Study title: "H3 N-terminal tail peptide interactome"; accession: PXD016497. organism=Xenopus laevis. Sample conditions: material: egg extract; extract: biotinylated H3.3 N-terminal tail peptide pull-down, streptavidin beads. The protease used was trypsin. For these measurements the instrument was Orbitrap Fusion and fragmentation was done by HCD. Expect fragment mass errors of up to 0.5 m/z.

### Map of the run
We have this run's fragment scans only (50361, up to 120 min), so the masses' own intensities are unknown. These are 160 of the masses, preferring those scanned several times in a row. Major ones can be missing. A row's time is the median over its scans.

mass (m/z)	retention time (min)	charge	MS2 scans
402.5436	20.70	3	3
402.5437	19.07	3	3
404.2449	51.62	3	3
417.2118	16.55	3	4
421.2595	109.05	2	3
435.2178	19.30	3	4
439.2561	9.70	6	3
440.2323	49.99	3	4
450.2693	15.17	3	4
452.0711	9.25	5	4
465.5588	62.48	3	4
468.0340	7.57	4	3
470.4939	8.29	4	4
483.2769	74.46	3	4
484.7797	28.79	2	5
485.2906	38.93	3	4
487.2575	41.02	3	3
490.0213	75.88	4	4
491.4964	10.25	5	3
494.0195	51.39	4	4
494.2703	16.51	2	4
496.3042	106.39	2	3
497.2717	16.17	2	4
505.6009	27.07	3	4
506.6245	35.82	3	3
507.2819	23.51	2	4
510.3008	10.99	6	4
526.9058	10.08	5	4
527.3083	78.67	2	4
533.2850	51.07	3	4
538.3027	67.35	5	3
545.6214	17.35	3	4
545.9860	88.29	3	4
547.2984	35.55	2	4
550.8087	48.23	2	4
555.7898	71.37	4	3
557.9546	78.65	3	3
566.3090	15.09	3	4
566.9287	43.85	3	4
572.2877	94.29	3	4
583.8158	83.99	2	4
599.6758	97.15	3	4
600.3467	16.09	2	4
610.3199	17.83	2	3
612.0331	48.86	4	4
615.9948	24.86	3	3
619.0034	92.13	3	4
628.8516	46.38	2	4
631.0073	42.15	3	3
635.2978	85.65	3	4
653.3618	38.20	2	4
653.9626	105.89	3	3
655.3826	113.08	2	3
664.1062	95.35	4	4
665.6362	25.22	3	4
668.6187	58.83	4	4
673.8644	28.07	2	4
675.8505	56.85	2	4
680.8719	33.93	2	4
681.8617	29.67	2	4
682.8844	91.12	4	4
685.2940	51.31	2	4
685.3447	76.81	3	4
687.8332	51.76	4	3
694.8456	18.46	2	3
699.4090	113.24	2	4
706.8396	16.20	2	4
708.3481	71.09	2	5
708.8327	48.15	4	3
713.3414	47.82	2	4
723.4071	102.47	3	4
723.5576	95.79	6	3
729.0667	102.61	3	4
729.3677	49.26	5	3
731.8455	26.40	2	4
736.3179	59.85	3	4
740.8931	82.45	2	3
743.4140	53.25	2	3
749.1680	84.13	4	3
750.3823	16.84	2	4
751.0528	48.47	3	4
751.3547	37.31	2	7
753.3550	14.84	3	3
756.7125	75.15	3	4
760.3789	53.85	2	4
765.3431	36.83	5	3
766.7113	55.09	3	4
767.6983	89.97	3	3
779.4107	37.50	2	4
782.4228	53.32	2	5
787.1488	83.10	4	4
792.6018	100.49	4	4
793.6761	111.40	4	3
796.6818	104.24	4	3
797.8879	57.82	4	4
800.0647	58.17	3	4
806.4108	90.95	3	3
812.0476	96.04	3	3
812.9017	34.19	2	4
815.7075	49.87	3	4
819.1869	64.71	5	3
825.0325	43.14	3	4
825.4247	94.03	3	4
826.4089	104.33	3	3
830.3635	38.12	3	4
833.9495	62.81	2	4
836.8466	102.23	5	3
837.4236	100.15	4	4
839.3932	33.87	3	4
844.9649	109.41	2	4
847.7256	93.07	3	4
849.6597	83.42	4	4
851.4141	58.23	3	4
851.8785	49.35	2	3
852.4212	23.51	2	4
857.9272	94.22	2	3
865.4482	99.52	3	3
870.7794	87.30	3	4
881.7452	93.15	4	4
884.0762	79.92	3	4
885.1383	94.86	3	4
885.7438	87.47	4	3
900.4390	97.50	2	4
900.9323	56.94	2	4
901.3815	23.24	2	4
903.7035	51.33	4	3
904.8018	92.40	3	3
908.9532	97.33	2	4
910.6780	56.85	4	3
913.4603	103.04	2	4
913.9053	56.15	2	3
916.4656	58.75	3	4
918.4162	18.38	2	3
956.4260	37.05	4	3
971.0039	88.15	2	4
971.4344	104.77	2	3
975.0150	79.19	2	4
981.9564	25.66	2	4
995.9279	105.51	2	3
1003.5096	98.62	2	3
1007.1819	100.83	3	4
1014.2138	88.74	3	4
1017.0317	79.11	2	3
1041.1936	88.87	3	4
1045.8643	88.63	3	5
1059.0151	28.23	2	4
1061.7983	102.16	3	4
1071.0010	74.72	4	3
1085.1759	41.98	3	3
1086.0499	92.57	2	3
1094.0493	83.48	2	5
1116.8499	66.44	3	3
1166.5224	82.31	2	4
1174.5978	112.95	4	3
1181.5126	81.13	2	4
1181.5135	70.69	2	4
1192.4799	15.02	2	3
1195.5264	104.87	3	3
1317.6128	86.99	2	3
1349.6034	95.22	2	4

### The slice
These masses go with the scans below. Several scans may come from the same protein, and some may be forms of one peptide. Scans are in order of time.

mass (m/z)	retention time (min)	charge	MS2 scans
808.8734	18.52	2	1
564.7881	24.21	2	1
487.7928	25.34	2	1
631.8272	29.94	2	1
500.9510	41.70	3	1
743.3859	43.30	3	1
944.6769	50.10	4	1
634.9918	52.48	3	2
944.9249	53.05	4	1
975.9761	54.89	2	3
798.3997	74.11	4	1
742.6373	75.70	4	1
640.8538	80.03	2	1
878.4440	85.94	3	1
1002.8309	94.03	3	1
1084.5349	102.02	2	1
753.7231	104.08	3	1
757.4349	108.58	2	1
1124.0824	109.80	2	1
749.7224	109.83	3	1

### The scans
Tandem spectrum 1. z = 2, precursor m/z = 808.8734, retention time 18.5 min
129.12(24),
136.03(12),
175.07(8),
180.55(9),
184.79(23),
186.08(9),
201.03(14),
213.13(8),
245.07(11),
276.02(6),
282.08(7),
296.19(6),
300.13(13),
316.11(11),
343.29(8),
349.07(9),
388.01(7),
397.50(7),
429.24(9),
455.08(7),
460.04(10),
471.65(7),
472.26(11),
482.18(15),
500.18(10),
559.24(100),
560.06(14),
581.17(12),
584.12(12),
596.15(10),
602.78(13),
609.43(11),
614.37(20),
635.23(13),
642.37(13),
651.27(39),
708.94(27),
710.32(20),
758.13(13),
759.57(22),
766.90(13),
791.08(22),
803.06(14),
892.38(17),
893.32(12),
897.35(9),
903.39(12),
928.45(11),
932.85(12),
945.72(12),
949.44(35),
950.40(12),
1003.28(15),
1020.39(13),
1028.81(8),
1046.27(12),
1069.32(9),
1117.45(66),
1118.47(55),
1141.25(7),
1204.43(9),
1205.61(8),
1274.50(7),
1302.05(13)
Candidates, best first:
#1 AEDPSPAGSAVNTASDK (very high, 99%)
Annotation: y1-H2O = 129.12 | b2 = 201.03 | y2-NH3 = 245.07 | b3 = 316.11 | y3 = 349.07 | b5-H2O = 482.18 | b5 = 500.18 | y12 2+ = 559.24 | y13 2+ = 602.78 | y6 = 635.23 | y14 2+ = 651.27 | y15 2+ = 708.94 | y9 = 892.38 | y9 13C = 893.32 | y10 = 949.44 | y10 13C = 950.40 | y11 = 1020.39 | y12 = 1117.45 | y12 13C = 1118.47 | y13 = 1204.43 | y13 13C = 1205.61

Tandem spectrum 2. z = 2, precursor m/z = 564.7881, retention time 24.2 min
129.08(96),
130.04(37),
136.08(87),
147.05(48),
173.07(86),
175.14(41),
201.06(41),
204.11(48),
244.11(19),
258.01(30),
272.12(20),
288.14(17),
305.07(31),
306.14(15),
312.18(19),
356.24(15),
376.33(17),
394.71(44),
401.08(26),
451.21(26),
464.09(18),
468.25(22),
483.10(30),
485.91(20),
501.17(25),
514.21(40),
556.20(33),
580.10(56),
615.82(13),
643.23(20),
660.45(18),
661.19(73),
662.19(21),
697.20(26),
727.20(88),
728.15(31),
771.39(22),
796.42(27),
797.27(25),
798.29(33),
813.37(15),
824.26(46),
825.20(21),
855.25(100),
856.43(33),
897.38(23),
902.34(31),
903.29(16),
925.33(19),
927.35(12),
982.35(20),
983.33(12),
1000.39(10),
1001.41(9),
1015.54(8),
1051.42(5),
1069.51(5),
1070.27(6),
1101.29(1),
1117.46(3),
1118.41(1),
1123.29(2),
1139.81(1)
Candidates, best first:
#1 REDLFYTGK (very high, 99%)
Annotation: a1 or y1-H2O = 129.08 | immonium Y = 136.08 | y1 = 147.05 | y2 = 204.11 | a2 = 258.01 | y3-NH3 = 288.14 | y3 = 305.07 | b3 = 401.08 | y4-NH3 = 451.21 | y4 = 468.25 | b4 = 514.21 | b5-H2O = 643.23 | b5 = 661.19 | b5 13C = 662.19 | b6 = 824.26 | b6 13C = 825.20 | a7 = 897.38 | b7 = 925.33 | b8 = 982.35 | b8 13C = 983.33

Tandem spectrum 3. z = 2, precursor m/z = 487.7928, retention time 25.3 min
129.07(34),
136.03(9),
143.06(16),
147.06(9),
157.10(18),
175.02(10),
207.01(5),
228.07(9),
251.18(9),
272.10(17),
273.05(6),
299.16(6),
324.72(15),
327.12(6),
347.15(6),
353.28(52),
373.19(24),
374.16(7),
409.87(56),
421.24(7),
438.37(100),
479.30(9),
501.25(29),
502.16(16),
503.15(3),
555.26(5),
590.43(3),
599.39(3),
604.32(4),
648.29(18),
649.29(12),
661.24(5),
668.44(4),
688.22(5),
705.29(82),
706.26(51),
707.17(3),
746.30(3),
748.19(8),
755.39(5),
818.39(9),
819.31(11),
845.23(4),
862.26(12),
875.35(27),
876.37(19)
Candidates, best first:
#1 VGLGFKTPR (very high, 99%)
Annotation: a2 = 129.07 | b2 = 157.10 | y1 = 175.02 | y4 2+ = 251.18 | y2 = 272.10 | a4 = 299.16 | y5 2+ = 324.72 | b4 = 327.12 | y6 2+ = 353.28 | y3 = 373.19 | y3 13C = 374.16 | y7 2+ = 409.87 | y8 2+ = 438.37 | y4 = 501.25 | y5 = 648.29 | y6-NH3 = 688.22 | y6 = 705.29 | y7 = 818.39 | y8 = 875.35 | y8 13C = 876.37

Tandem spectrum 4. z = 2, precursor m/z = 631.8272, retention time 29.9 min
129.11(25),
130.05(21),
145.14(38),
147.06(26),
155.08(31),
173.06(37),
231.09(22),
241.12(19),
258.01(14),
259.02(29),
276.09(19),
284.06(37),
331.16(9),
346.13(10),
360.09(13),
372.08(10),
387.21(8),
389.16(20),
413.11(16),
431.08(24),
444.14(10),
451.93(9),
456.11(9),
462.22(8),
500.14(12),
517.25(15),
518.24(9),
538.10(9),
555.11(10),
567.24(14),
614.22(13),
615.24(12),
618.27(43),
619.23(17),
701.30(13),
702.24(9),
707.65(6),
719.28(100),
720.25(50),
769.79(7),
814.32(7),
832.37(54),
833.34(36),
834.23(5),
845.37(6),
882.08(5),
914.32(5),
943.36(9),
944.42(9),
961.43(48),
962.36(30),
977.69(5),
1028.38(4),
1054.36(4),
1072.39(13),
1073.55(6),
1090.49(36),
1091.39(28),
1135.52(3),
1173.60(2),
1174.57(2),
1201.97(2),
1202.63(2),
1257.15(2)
Candidates, best first:
#1 ATEEITTQLEK (very high, 99%)
Annotation: y1-H2O = 129.11 | a2 = 145.14 | y1 = 147.06 | b2-H2O = 155.08 | b2 = 173.06 | y2-H2O = 258.01 | y2-NH3 = 259.02 | y2 = 276.09 | b3-H2O = 284.06 | y6 2+ = 360.09 | y3-NH3 = 372.08 | y3 = 389.16 | b4-H2O = 413.11 | b4 = 431.08 | y4-NH3 = 500.14 | y4 = 517.25 | y5 = 618.27 | y5 13C = 619.23 | y6-H2O = 701.30 | y6 = 719.28 | y6 13C = 720.25 | y7-H2O = 814.32 | y7 = 832.37 | y7 13C = 833.34 | y8-H2O = 943.36 | y8 = 961.43 | y8 13C = 962.36 | y9-H2O = 1072.39 | y9 = 1090.49 | y9 13C = 1091.39 | y10-H2O = 1173.60

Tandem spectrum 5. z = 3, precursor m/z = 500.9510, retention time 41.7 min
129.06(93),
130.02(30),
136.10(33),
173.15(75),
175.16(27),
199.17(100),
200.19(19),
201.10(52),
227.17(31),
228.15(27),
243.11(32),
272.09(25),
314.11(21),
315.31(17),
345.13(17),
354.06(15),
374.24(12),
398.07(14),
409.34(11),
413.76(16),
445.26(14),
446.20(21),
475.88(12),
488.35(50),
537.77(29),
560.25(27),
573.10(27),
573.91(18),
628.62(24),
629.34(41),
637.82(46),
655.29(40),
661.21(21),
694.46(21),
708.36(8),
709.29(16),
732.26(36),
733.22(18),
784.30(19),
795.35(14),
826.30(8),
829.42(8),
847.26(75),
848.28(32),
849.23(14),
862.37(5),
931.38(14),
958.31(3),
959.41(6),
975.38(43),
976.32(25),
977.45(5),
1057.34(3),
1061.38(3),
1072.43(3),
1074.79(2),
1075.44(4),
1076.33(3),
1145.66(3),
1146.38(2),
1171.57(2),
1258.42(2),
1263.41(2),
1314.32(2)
Candidates, best first:
#1 LLEAVKDATNTGIR (very high, 99%)
Annotation: y3 2+ = 173.15 | y1 = 175.16 | a2 = 199.17 | b2 = 227.17 | y3 = 345.13 | y4 = 446.20 | y9 2+ = 488.35 | y10 2+ = 537.77 | y5 = 560.25 | y11 2+ = 573.10 | y12 2+ = 637.82 | y6 = 661.21 | y13 2+ = 694.46 | y7 = 732.26 | y7 13C = 733.22 | y8 = 847.26 | y8 13C = 848.28 | y9-NH3 = 958.31 | y9 = 975.38 | y9 13C = 976.32 | y10-NH3 = 1057.34 | y11 = 1145.66

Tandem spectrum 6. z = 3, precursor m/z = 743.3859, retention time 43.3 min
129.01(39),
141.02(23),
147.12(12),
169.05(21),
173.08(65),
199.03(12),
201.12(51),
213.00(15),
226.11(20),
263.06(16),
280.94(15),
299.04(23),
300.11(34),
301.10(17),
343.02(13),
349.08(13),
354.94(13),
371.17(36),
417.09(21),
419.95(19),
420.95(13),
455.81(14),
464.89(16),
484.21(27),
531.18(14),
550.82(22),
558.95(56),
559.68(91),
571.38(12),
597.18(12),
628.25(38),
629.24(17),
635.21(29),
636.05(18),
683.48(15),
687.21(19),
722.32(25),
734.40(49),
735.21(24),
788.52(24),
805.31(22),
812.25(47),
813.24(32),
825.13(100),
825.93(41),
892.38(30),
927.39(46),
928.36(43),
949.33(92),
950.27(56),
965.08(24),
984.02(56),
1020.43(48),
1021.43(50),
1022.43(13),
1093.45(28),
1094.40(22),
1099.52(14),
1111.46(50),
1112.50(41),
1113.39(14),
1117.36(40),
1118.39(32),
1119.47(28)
Compared with scan 1, the neutral mass is about 611.40 Da heavier. The peaks in common include scan 1's y3, y6, y9, y10, y11, y12 and y12 2+. Shifted by that mass: scan 1's b2 to 812.25 (b8 here), b3 to 927.39 (b9 here), b5 to 1111.46 (b11 here).
Candidates, best first:
#1 SLVALKAEDPSPAGSAVNTASDK (very high, 99%)
Annotation: y1-H2O = 129.01 | y1 = 147.12 | a2 = 173.08 | b2 = 201.12 | b3 = 300.11 | y3 = 349.08 | b4 = 371.17 | y4 = 419.95 | b5 = 484.21 | y12 2+ = 559.68 | y6 = 635.21 | b7 = 683.48 | y7 = 734.40 | y7 13C = 735.21 | b17-H2O 2+ = 788.52 | y8 = 805.31 | b8 = 812.25 | b8 13C = 813.24 | y9 = 892.38 | b9 = 927.39 | y10 = 949.33 | y10 13C = 950.27 | y20 2+ = 965.08 | b21 2+ = 984.02 | y11 = 1020.43 | b11 = 1111.46 | b11 13C = 1112.50 | y12 = 1117.36 | y12 13C = 1118.39

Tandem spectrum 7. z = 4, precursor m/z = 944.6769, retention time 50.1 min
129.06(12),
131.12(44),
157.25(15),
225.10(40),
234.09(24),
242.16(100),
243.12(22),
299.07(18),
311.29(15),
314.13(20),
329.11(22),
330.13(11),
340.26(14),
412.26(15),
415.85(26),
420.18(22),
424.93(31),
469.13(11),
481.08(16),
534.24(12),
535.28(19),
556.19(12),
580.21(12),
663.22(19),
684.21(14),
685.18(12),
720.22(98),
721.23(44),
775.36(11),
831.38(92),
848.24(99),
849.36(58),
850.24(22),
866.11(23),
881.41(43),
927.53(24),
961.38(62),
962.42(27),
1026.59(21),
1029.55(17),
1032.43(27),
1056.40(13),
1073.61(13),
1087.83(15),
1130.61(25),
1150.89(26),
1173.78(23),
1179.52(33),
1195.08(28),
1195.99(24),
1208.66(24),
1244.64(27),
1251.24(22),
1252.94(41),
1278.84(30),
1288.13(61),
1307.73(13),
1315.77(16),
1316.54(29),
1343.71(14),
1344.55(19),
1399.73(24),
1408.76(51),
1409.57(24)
Candidates, best first:
#1 LQSPELEEEYGEKHMNGGVEEDENAIQGENSVSK (high, 90%)
Annotation: y1-H2O = 129.06 | y2 = 234.09 | b2 = 242.16 | b3 = 329.11 | y4 = 420.18 | y8 2+ = 424.93 | y5 = 534.24 | y6 = 663.22 | y7 = 720.22 | y7 13C = 721.23 | y8 = 848.24 | y8 13C = 849.36 | y9 = 961.38 | y9 13C = 962.42 | y10 = 1032.43 | y23 2+ or b22 2+ = 1251.24 | b23 2+ = 1315.77

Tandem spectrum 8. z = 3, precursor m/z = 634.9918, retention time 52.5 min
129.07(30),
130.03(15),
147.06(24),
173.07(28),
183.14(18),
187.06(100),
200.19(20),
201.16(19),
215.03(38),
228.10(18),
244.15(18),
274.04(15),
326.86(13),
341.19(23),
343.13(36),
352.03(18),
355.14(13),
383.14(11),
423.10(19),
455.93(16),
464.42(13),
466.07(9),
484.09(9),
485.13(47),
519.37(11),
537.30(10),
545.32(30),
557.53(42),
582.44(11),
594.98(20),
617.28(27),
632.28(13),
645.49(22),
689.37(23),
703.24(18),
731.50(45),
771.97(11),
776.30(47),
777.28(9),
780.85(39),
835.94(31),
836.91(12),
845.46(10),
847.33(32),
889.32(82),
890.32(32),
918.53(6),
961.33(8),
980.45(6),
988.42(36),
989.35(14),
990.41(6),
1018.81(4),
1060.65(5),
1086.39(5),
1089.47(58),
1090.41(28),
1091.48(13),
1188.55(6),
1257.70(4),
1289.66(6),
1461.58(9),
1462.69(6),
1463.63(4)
Candidates, best first:
#1 DVQVGDTVTVGECRPLSK (very high, 99%)
Annotation: y1-H2O = 129.07 | y1 = 147.06 | a2 = 187.06 | b2 = 215.03 | b3 = 343.13 | y6 2+ = 352.03 | y10 2+ = 545.32 | y11 2+ = 594.98 | y12 2+ = 645.49 | y6 or y13 2+ = 703.24 | y14 2+ = 731.50 | y15-H2O 2+ = 771.97 | y15 2+ = 780.85 | y8 = 889.32 | y8 13C = 890.32 | y9 = 988.42 | y9 13C = 989.35 | y10 = 1089.47 | y10 13C = 1090.41 | y11 = 1188.55 | y12 = 1289.66 | y14 = 1461.58 | y14 13C = 1462.69

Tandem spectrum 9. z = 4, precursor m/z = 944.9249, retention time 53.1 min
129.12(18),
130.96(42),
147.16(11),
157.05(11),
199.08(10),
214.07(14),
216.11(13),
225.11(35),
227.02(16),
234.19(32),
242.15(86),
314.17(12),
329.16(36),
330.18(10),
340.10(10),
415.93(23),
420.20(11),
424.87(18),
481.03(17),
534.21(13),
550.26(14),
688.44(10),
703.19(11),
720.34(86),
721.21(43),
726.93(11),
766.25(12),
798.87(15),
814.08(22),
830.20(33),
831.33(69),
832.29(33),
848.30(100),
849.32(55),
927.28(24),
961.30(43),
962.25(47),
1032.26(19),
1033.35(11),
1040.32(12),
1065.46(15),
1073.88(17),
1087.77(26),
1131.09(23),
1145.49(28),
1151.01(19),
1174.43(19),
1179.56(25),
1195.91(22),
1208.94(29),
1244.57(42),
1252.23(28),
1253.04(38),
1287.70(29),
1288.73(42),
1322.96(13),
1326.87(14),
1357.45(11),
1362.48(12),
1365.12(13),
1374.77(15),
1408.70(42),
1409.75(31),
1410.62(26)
Compared with scan 7, the neutral mass is about 0.99 Da heavier. Recurring here: that scan's b3, y2, y4, y5, y7, y8, y8 2+ and y9.
Candidates, best first:
#1 LQSPELEEEYGEKHMN(deam)GGVEEDENAIQGENSVSK (moderate, 70%)
#2 LQSPELEEEYGEKHMNGGVEEDEN(deam)AIQGENSVSK (very low, 5%)
#3 other (very low, 25%)
Positional isomers that this scan does not fully resolve.
Annotation, assuming the first: y1-H2O = 129.12 | y1 = 147.16 | a2 or b4 2+ = 214.07 | y2-H2O = 216.11 | b2-NH3 = 225.11 | y2 = 234.19 | b2 = 242.15 | b3 = 329.16 | y4 = 420.20 | y8 2+ = 424.87 | y5 = 534.21 | y7 = 720.34 | y7 13C = 721.21 | y8-NH3 = 831.33 | y8-NH3 13C = 832.29 | y8 = 848.30 | y8 13C = 849.32 | y9 = 961.30 | b19 2+ = 1065.46 | y32 3+ = 1179.56 | b25 2+ = 1408.70

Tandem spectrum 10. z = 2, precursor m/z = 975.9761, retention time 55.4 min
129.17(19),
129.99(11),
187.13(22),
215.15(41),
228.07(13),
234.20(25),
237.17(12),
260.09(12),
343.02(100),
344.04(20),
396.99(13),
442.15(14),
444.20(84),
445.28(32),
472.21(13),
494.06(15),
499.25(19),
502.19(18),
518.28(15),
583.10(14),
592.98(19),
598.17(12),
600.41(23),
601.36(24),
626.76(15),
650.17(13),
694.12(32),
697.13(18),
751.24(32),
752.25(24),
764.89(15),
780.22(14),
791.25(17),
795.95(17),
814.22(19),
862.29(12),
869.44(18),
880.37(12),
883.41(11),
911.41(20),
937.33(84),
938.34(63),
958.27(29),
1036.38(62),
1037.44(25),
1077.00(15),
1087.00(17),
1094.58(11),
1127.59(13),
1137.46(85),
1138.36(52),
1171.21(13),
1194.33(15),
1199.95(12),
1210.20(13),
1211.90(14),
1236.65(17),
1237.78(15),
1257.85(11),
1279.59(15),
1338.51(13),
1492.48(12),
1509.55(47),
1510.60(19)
Compared with scan 8, the neutral mass is about 47.98 Da heavier. The peaks in common include that scan's b2 and b3. Moved by the same mass: that scan's y8 to 937.33, y9 to 1036.38, y10 to 1137.46, y11 to 1236.65, y14 to 1509.55.
Candidates, best first:
#1 DVQVGDTVTVGEC(triox)RPLSK (high, 90%)
Annotation: a2 = 187.13 | b2 = 215.15 | y2 = 234.20 | b3 = 343.02 | b4 = 442.15 | y4 = 444.20 | y4 13C = 445.28 | b5 = 499.25 | y5 = 600.41 | b7-H2O = 697.13 | y6 = 751.24 | b8 = 814.22 | y7-H2O = 862.29 | y7 = 880.37 | y8 = 937.33 | y8 13C = 938.34 | y9 = 1036.38 | y9 13C = 1037.44 | y10 = 1137.46 | y10 13C = 1138.36 | y11 = 1236.65 | y11 13C = 1237.78 | y14 = 1509.55 | y14 13C = 1510.60

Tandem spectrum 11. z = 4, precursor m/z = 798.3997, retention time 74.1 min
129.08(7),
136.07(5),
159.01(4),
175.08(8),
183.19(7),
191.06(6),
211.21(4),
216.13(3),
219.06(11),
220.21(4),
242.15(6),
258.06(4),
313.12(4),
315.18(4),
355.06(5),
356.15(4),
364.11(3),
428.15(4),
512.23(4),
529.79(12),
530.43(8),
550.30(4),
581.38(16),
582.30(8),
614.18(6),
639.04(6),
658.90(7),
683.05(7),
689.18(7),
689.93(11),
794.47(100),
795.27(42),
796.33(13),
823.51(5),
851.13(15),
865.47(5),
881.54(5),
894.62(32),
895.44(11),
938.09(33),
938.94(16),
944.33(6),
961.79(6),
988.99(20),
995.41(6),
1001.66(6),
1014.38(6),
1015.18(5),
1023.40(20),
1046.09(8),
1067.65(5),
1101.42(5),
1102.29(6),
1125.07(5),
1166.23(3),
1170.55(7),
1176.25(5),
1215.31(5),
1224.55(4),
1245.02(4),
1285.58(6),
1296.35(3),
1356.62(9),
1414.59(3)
Candidates, best first:
#1 FAPEHTIFASNTSSLPITDIANSTTRQDR (very high, 99%)
Annotation: y1 = 175.08 | a2 = 191.06 | b2 = 219.06 | y10 2+ = 581.38 | y14 2+ = 794.47 | y15 2+ or b16 2+ = 851.13 | y16 2+ = 894.62 | y17 2+ = 938.09 | y18 2+ = 988.99 | b9 = 1014.38 | b10 = 1101.42

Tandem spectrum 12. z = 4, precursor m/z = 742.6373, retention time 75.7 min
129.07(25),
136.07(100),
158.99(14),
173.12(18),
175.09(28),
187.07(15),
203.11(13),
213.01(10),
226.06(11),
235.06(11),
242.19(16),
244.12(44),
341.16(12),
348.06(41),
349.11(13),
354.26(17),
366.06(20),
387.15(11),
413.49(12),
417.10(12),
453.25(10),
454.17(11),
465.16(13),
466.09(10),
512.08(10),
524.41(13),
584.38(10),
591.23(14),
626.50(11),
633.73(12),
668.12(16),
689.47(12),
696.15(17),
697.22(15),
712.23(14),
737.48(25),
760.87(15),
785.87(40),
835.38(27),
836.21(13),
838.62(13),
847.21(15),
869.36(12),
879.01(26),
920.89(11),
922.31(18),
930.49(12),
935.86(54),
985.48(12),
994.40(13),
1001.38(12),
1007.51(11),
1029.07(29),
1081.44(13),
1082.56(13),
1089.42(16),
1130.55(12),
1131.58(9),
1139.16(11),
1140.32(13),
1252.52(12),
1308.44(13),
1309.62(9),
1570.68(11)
Candidates, best first:
#1 DSYVLLNDGNKMPVIGYGTYAPQKVPK (high, 90%)
Annotation: y1-H2O = 129.07 | immonium Y = 136.07 | a2 = 175.09 | b2 = 203.11 | y2-H2O = 226.06 | y2 = 244.12 | b3-H2O = 348.06 | b3 = 366.06 | y4-H2O = 453.25 | y4-NH3 = 454.17 | b4 = 465.16 | y11 2+ or y17 3+ = 626.50 | y6 = 696.15 | y14 2+ = 760.87 | y23 3+ = 835.38 | y8 = 930.49 | y20 2+ = 1082.56 | y21 2+ = 1139.16 | y23 2+ = 1252.52 | y12 = 1308.44 | y12 13C = 1309.62

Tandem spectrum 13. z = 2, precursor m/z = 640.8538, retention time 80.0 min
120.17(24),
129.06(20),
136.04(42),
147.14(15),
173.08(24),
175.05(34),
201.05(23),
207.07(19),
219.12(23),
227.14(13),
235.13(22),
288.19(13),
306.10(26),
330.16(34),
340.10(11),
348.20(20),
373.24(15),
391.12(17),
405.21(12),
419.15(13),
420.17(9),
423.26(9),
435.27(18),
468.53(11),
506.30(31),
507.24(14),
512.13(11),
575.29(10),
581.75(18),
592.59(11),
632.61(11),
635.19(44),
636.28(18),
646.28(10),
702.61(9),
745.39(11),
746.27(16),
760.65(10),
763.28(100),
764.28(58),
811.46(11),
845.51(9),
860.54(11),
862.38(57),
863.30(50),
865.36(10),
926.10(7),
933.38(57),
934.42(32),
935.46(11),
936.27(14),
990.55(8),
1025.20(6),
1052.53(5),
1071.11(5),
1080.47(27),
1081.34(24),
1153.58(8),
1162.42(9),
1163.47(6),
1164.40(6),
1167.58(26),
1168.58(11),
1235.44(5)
Candidates, best first:
#1 LSFAVQEAFIR (very high, 99%)
Annotation: a2 = 173.08 | y1 = 175.05 | b2 = 201.05 | y2 = 288.19 | b3-H2O = 330.16 | b3 = 348.20 | a4 = 391.12 | b4 = 419.15 | y3 = 435.27 | y4 = 506.30 | y4 13C = 507.24 | y5 = 635.19 | y5 13C = 636.28 | b6 = 646.28 | y6-NH3 = 746.27 | y6 = 763.28 | y6 13C = 764.28 | y7 = 862.38 | y8 = 933.38 | y8 13C = 934.42 | y9 = 1080.47 | y10 = 1167.58 | y10 13C = 1168.58

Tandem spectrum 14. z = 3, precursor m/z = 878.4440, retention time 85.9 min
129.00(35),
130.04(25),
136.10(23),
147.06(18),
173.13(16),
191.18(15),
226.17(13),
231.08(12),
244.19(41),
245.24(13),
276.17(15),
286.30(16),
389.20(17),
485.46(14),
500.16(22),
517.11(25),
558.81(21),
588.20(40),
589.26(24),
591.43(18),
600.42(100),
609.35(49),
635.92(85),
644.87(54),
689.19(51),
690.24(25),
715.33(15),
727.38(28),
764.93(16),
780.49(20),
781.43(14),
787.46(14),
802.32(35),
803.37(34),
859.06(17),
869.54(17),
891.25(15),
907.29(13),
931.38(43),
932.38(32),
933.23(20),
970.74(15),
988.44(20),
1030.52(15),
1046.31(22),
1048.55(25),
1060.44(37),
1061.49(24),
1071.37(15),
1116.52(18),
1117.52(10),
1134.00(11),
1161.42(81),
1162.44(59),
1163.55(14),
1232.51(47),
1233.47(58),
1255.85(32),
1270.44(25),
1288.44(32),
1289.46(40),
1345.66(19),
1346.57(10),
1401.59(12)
Candidates, best first:
#1 TGQDTEKDLGATAIATEEITAQLEK (very high, 99%)
Annotation: y1-H2O = 129.00 | y1 = 147.06 | y2 = 276.17 | y3 = 389.20 | y4-NH3 = 500.16 | y4 = 517.11 | b11 2+ = 558.81 | y5 = 588.20 | b12 2+ = 609.35 | b13 2+ = 644.87 | y6 = 689.19 | y6 13C = 690.24 | b16 2+ = 787.46 | y7 = 802.32 | b18-H2O 2+ = 907.29 | y8 = 931.38 | y8 13C = 932.38 | b9 = 988.44 | y9 = 1060.44 | y9 13C = 1061.49 | y21 2+ or b11 = 1116.52 | y10 = 1161.42 | y10 13C = 1162.44 | y11 = 1232.51 | b13-H2O = 1270.44 | b13 = 1288.44 | y12 = 1345.66 | y12 13C = 1346.57 | b14 = 1401.59

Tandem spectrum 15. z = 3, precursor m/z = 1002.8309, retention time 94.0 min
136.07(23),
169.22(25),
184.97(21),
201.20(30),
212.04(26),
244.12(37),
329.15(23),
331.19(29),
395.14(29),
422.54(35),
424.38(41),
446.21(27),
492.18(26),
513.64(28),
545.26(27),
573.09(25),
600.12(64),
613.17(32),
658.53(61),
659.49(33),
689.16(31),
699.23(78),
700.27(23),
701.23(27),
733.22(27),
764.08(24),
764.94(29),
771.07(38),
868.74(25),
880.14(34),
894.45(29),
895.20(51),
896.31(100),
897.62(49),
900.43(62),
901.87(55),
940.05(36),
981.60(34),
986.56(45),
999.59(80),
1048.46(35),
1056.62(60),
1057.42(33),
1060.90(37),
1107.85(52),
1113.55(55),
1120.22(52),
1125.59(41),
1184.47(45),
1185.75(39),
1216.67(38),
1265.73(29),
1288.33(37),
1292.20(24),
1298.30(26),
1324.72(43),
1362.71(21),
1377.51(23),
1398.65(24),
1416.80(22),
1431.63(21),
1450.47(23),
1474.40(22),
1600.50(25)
Candidates, best first: no reliable match

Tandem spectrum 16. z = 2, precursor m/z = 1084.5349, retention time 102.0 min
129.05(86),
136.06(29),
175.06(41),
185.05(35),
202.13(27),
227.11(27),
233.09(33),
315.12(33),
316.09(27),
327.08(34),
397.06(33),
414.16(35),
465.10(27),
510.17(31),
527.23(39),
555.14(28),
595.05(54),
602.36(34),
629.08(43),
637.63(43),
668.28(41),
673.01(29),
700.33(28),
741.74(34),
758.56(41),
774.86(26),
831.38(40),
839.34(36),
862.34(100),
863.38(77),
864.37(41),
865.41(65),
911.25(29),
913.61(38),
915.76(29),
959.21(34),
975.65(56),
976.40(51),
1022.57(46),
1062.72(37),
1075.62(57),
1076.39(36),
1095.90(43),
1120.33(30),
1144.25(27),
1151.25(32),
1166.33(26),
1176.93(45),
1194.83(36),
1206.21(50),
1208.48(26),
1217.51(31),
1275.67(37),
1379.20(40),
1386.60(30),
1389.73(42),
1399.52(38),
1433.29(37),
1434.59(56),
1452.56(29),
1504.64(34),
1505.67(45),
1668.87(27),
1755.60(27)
Candidates, best first:
#1 QWVSYAESELLPAVYGAER (very high, 99%)
Annotation: immonium Y = 136.06 | y1 = 175.06 | b2 = 315.12 | b3-NH3 = 397.06 | b3 = 414.16 | y5 = 595.05 | y8 = 862.34 | y9 = 975.65 | parent-H2O 2+ = 1075.62 | y11 = 1217.51 | y14 = 1504.64

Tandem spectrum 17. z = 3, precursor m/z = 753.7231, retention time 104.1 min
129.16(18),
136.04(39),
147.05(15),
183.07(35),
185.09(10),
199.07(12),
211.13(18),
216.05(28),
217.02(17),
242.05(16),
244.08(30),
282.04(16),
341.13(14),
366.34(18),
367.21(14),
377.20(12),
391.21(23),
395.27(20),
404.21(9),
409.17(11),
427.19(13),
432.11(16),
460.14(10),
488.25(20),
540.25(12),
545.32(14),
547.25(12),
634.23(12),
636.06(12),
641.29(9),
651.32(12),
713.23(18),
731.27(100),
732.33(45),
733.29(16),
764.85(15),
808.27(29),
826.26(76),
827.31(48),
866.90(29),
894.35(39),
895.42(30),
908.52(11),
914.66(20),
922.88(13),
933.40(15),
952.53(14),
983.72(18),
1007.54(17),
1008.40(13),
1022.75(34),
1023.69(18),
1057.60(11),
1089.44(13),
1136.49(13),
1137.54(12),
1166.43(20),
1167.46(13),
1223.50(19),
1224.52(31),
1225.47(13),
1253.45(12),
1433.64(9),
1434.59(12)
Candidates, best first:
#1 SQTDPPSIPISELYPSGVFPK (very high, 99%)
Annotation: immonium Y = 136.04 | y1 = 147.05 | b2 = 216.05 | y2 = 244.08 | y7 2+ = 366.34 | y3 = 391.21 | b4 = 432.11 | y5 = 547.25 | y6 = 634.23 | b7 = 713.23 | y7 = 731.27 | y7 13C = 732.33 | b14 2+ or y14-H2O 2+ = 764.85 | b8-H2O = 808.27 | b8 = 826.26 | b8 13C = 827.31 | y8 = 894.35 | y17 2+ = 914.66 | y9 = 1007.54 | y19 2+ = 1022.75 | y10 = 1136.49 | y11 = 1223.50 | y13 = 1433.64

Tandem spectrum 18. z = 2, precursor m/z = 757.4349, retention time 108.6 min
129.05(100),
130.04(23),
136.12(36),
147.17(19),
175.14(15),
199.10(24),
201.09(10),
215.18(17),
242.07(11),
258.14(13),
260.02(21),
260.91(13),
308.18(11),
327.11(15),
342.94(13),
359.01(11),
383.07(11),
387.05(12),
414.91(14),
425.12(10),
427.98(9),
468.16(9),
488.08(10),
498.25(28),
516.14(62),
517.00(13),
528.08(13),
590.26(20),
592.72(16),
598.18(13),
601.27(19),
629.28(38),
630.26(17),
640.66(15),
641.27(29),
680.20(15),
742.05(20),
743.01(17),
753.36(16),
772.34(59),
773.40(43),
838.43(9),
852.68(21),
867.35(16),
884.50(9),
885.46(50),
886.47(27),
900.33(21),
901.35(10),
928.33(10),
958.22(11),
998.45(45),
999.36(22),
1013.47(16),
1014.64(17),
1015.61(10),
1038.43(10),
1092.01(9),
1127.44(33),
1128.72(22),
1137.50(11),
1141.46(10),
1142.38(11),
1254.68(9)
Candidates, best first:
#1 (pyro)-QFKEILGEVNLLK (very high, 99%)
Annotation: y1-H2O = 129.05 | y1 = 147.17 | b2-NH3 or y2-H2O = 242.07 | y2 = 260.02 | a3 = 359.01 | b3 = 387.05 | a4 = 488.08 | b4-H2O = 498.25 | b4 = 516.14 | b4 13C = 517.00 | a5 = 601.27 | b5 = 629.28 | b5 13C = 630.26 | y7 = 772.34 | y8 = 885.46 | y8 13C = 886.47 | b8 = 928.33 | y9 = 998.45 | y9 13C = 999.36 | y10 = 1127.44 | b10 = 1141.46 | b11 = 1254.68

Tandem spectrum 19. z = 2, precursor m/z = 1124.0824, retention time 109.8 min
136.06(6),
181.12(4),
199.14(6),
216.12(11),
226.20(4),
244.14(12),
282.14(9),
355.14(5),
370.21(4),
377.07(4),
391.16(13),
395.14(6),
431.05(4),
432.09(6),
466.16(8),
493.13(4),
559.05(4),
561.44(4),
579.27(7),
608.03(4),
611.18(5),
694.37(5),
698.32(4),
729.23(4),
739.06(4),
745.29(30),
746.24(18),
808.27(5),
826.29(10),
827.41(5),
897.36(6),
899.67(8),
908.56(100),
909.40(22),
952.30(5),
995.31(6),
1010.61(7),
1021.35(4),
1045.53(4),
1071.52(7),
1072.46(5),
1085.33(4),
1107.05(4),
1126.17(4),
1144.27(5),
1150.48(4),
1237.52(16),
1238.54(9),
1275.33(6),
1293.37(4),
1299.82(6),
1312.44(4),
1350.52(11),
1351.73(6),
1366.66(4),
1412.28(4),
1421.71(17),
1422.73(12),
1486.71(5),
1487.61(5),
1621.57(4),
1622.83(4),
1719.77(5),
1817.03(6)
Candidates, best first:
#1 SQTDPPSIAISELYPSGIFPK (very high, 99%)
Annotation: immonium Y = 136.06 | b2-NH3 = 199.14 | b2 = 216.12 | y2-H2O = 226.20 | y2 = 244.14 | y3 = 391.16 | b4 = 432.09 | y5 = 561.44 | b6-H2O = 608.03 | y7 = 745.29 | y7 13C = 746.24 | b8-H2O = 808.27 | b8 = 826.29 | b8 13C = 827.41 | b9 = 897.36 | y8 or y17 2+ = 908.56 | b10 = 1010.61 | y9 = 1021.35 | y10 = 1150.48 | y11 = 1237.52 | y11 13C = 1238.54 | y12 = 1350.52 | y13 = 1421.71 | y13 13C = 1422.73

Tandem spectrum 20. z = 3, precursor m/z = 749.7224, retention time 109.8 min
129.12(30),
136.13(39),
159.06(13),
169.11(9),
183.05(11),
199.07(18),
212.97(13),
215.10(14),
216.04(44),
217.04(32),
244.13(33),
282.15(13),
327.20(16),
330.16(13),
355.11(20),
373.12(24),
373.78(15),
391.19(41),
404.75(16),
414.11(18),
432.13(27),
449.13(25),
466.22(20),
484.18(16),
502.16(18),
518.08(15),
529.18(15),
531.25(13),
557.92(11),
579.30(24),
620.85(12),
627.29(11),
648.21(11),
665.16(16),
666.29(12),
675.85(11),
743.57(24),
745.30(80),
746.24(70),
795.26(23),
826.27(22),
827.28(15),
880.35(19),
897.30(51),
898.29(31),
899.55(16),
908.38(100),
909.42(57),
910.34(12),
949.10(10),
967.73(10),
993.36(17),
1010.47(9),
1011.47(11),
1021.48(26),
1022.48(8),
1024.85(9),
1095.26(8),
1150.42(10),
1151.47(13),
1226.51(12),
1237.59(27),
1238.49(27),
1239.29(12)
Same neutral mass as scan 19, at another charge and at about the same time. Shared peaks include that scan's b9, b10, y2, y3, y7, y9, y10 and y11.
Candidates, best first:
#1 SQTDPPSIAISELYPSGIFPK (very high, 99%)
Annotation: immonium Y = 136.13 | b2 = 216.04 | y2 = 244.13 | y3-H2O or y7 2+ = 373.12 | y3 = 391.19 | b4-H2O = 414.11 | b4 = 432.13 | b5 = 529.18 | y6 = 648.21 | y12 2+ = 675.85 | y7 = 745.30 | b8 = 826.27 | b8 13C = 827.28 | b9-NH3 = 880.35 | b9 = 897.30 | b9 13C = 898.29 | y17-H2O 2+ = 899.55 | y8 = 908.38 | y8 13C = 909.42 | b10 = 1010.47 | y9 = 1021.48 | y9 13C = 1022.48 | y10 = 1150.42 | b12 = 1226.51 | y11 = 1237.59

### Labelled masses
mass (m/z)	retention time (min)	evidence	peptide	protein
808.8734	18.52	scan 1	AEDPSPAGSAVNTASDK	vars1.S
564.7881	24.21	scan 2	REDLFYTGK	akr1c2.L
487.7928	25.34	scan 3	VGLGFKTPR	rps11
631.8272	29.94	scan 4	ATEEITTQLEK	a variant or close relative of METAP2
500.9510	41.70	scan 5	LLEAVKDATNTGIR	METAP2
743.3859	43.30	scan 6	SLVALKAEDPSPAGSAVNTASDK	vars1.S
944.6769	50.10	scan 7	LQSPELEEEYGEKHMNGGVEEDENAIQGENSVSK	METAP2
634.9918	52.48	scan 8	DVQVGDTVTVGECRPLSK	rps11
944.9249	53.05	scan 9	LQSPELEEEYGEKHMN(deam)GGVEEDENAIQGENSVSK (uncertain)	METAP2, if the peptide is right
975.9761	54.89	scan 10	DVQVGDTVTVGEC(triox)RPLSK	rps11
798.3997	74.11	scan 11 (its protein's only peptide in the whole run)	FAPEHTIFASNTSSLPITDIANSTTRQDR	hadh.L (rests on one peptide)
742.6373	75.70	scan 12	DSYVLLNDGNKMPVIGYGTYAPQKVPK	akr1c2.L
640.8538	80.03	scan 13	LSFAVQEAFIR	vars1.S
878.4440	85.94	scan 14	TGQDTEKDLGATAIATEEITAQLEK	METAP2
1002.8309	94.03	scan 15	unlabelled	-
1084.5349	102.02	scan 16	QWVSYAESELLPAVYGAER	vars1.S
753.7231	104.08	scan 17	SQTDPPSIPISELYPSGVFPK	METAP2
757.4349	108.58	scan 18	(pyro)-QFKEILGEVNLLK	vars1.S
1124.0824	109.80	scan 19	SQTDPPSIAISELYPSGIFPK	a variant or close relative of METAP2
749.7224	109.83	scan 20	SQTDPPSIAISELYPSGIFPK	a variant or close relative of METAP2

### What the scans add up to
- Scans 1, 6, 13, 16 and 18: 5 peptides of Valine--tRNA ligase (vars1.S, Q5U5C2). These scans cover residues 85-103, 178-190, 432-442 and 1141-1163 of its 1243 residues.
- Scans 2 and 12: 2 peptides of Rho crystallin (akr1c2.L, Q7ZXN5). These scans cover residues 6-32 and 77-85 of its 324 residues.
- Scans 3, 8 and 10: 2 peptides of Small ribosomal subunit protein uS17 (rps11, P41115). These scans cover residues 40-48 and 119-136 of its 158 residues.
- Scans 4, 5, 7, 14, 17, 19 and 20: 6 peptides of Methionine aminopeptidase 2 (METAP2, A0A974DBE3) or of its close relatives. Scan 9 may belong here too.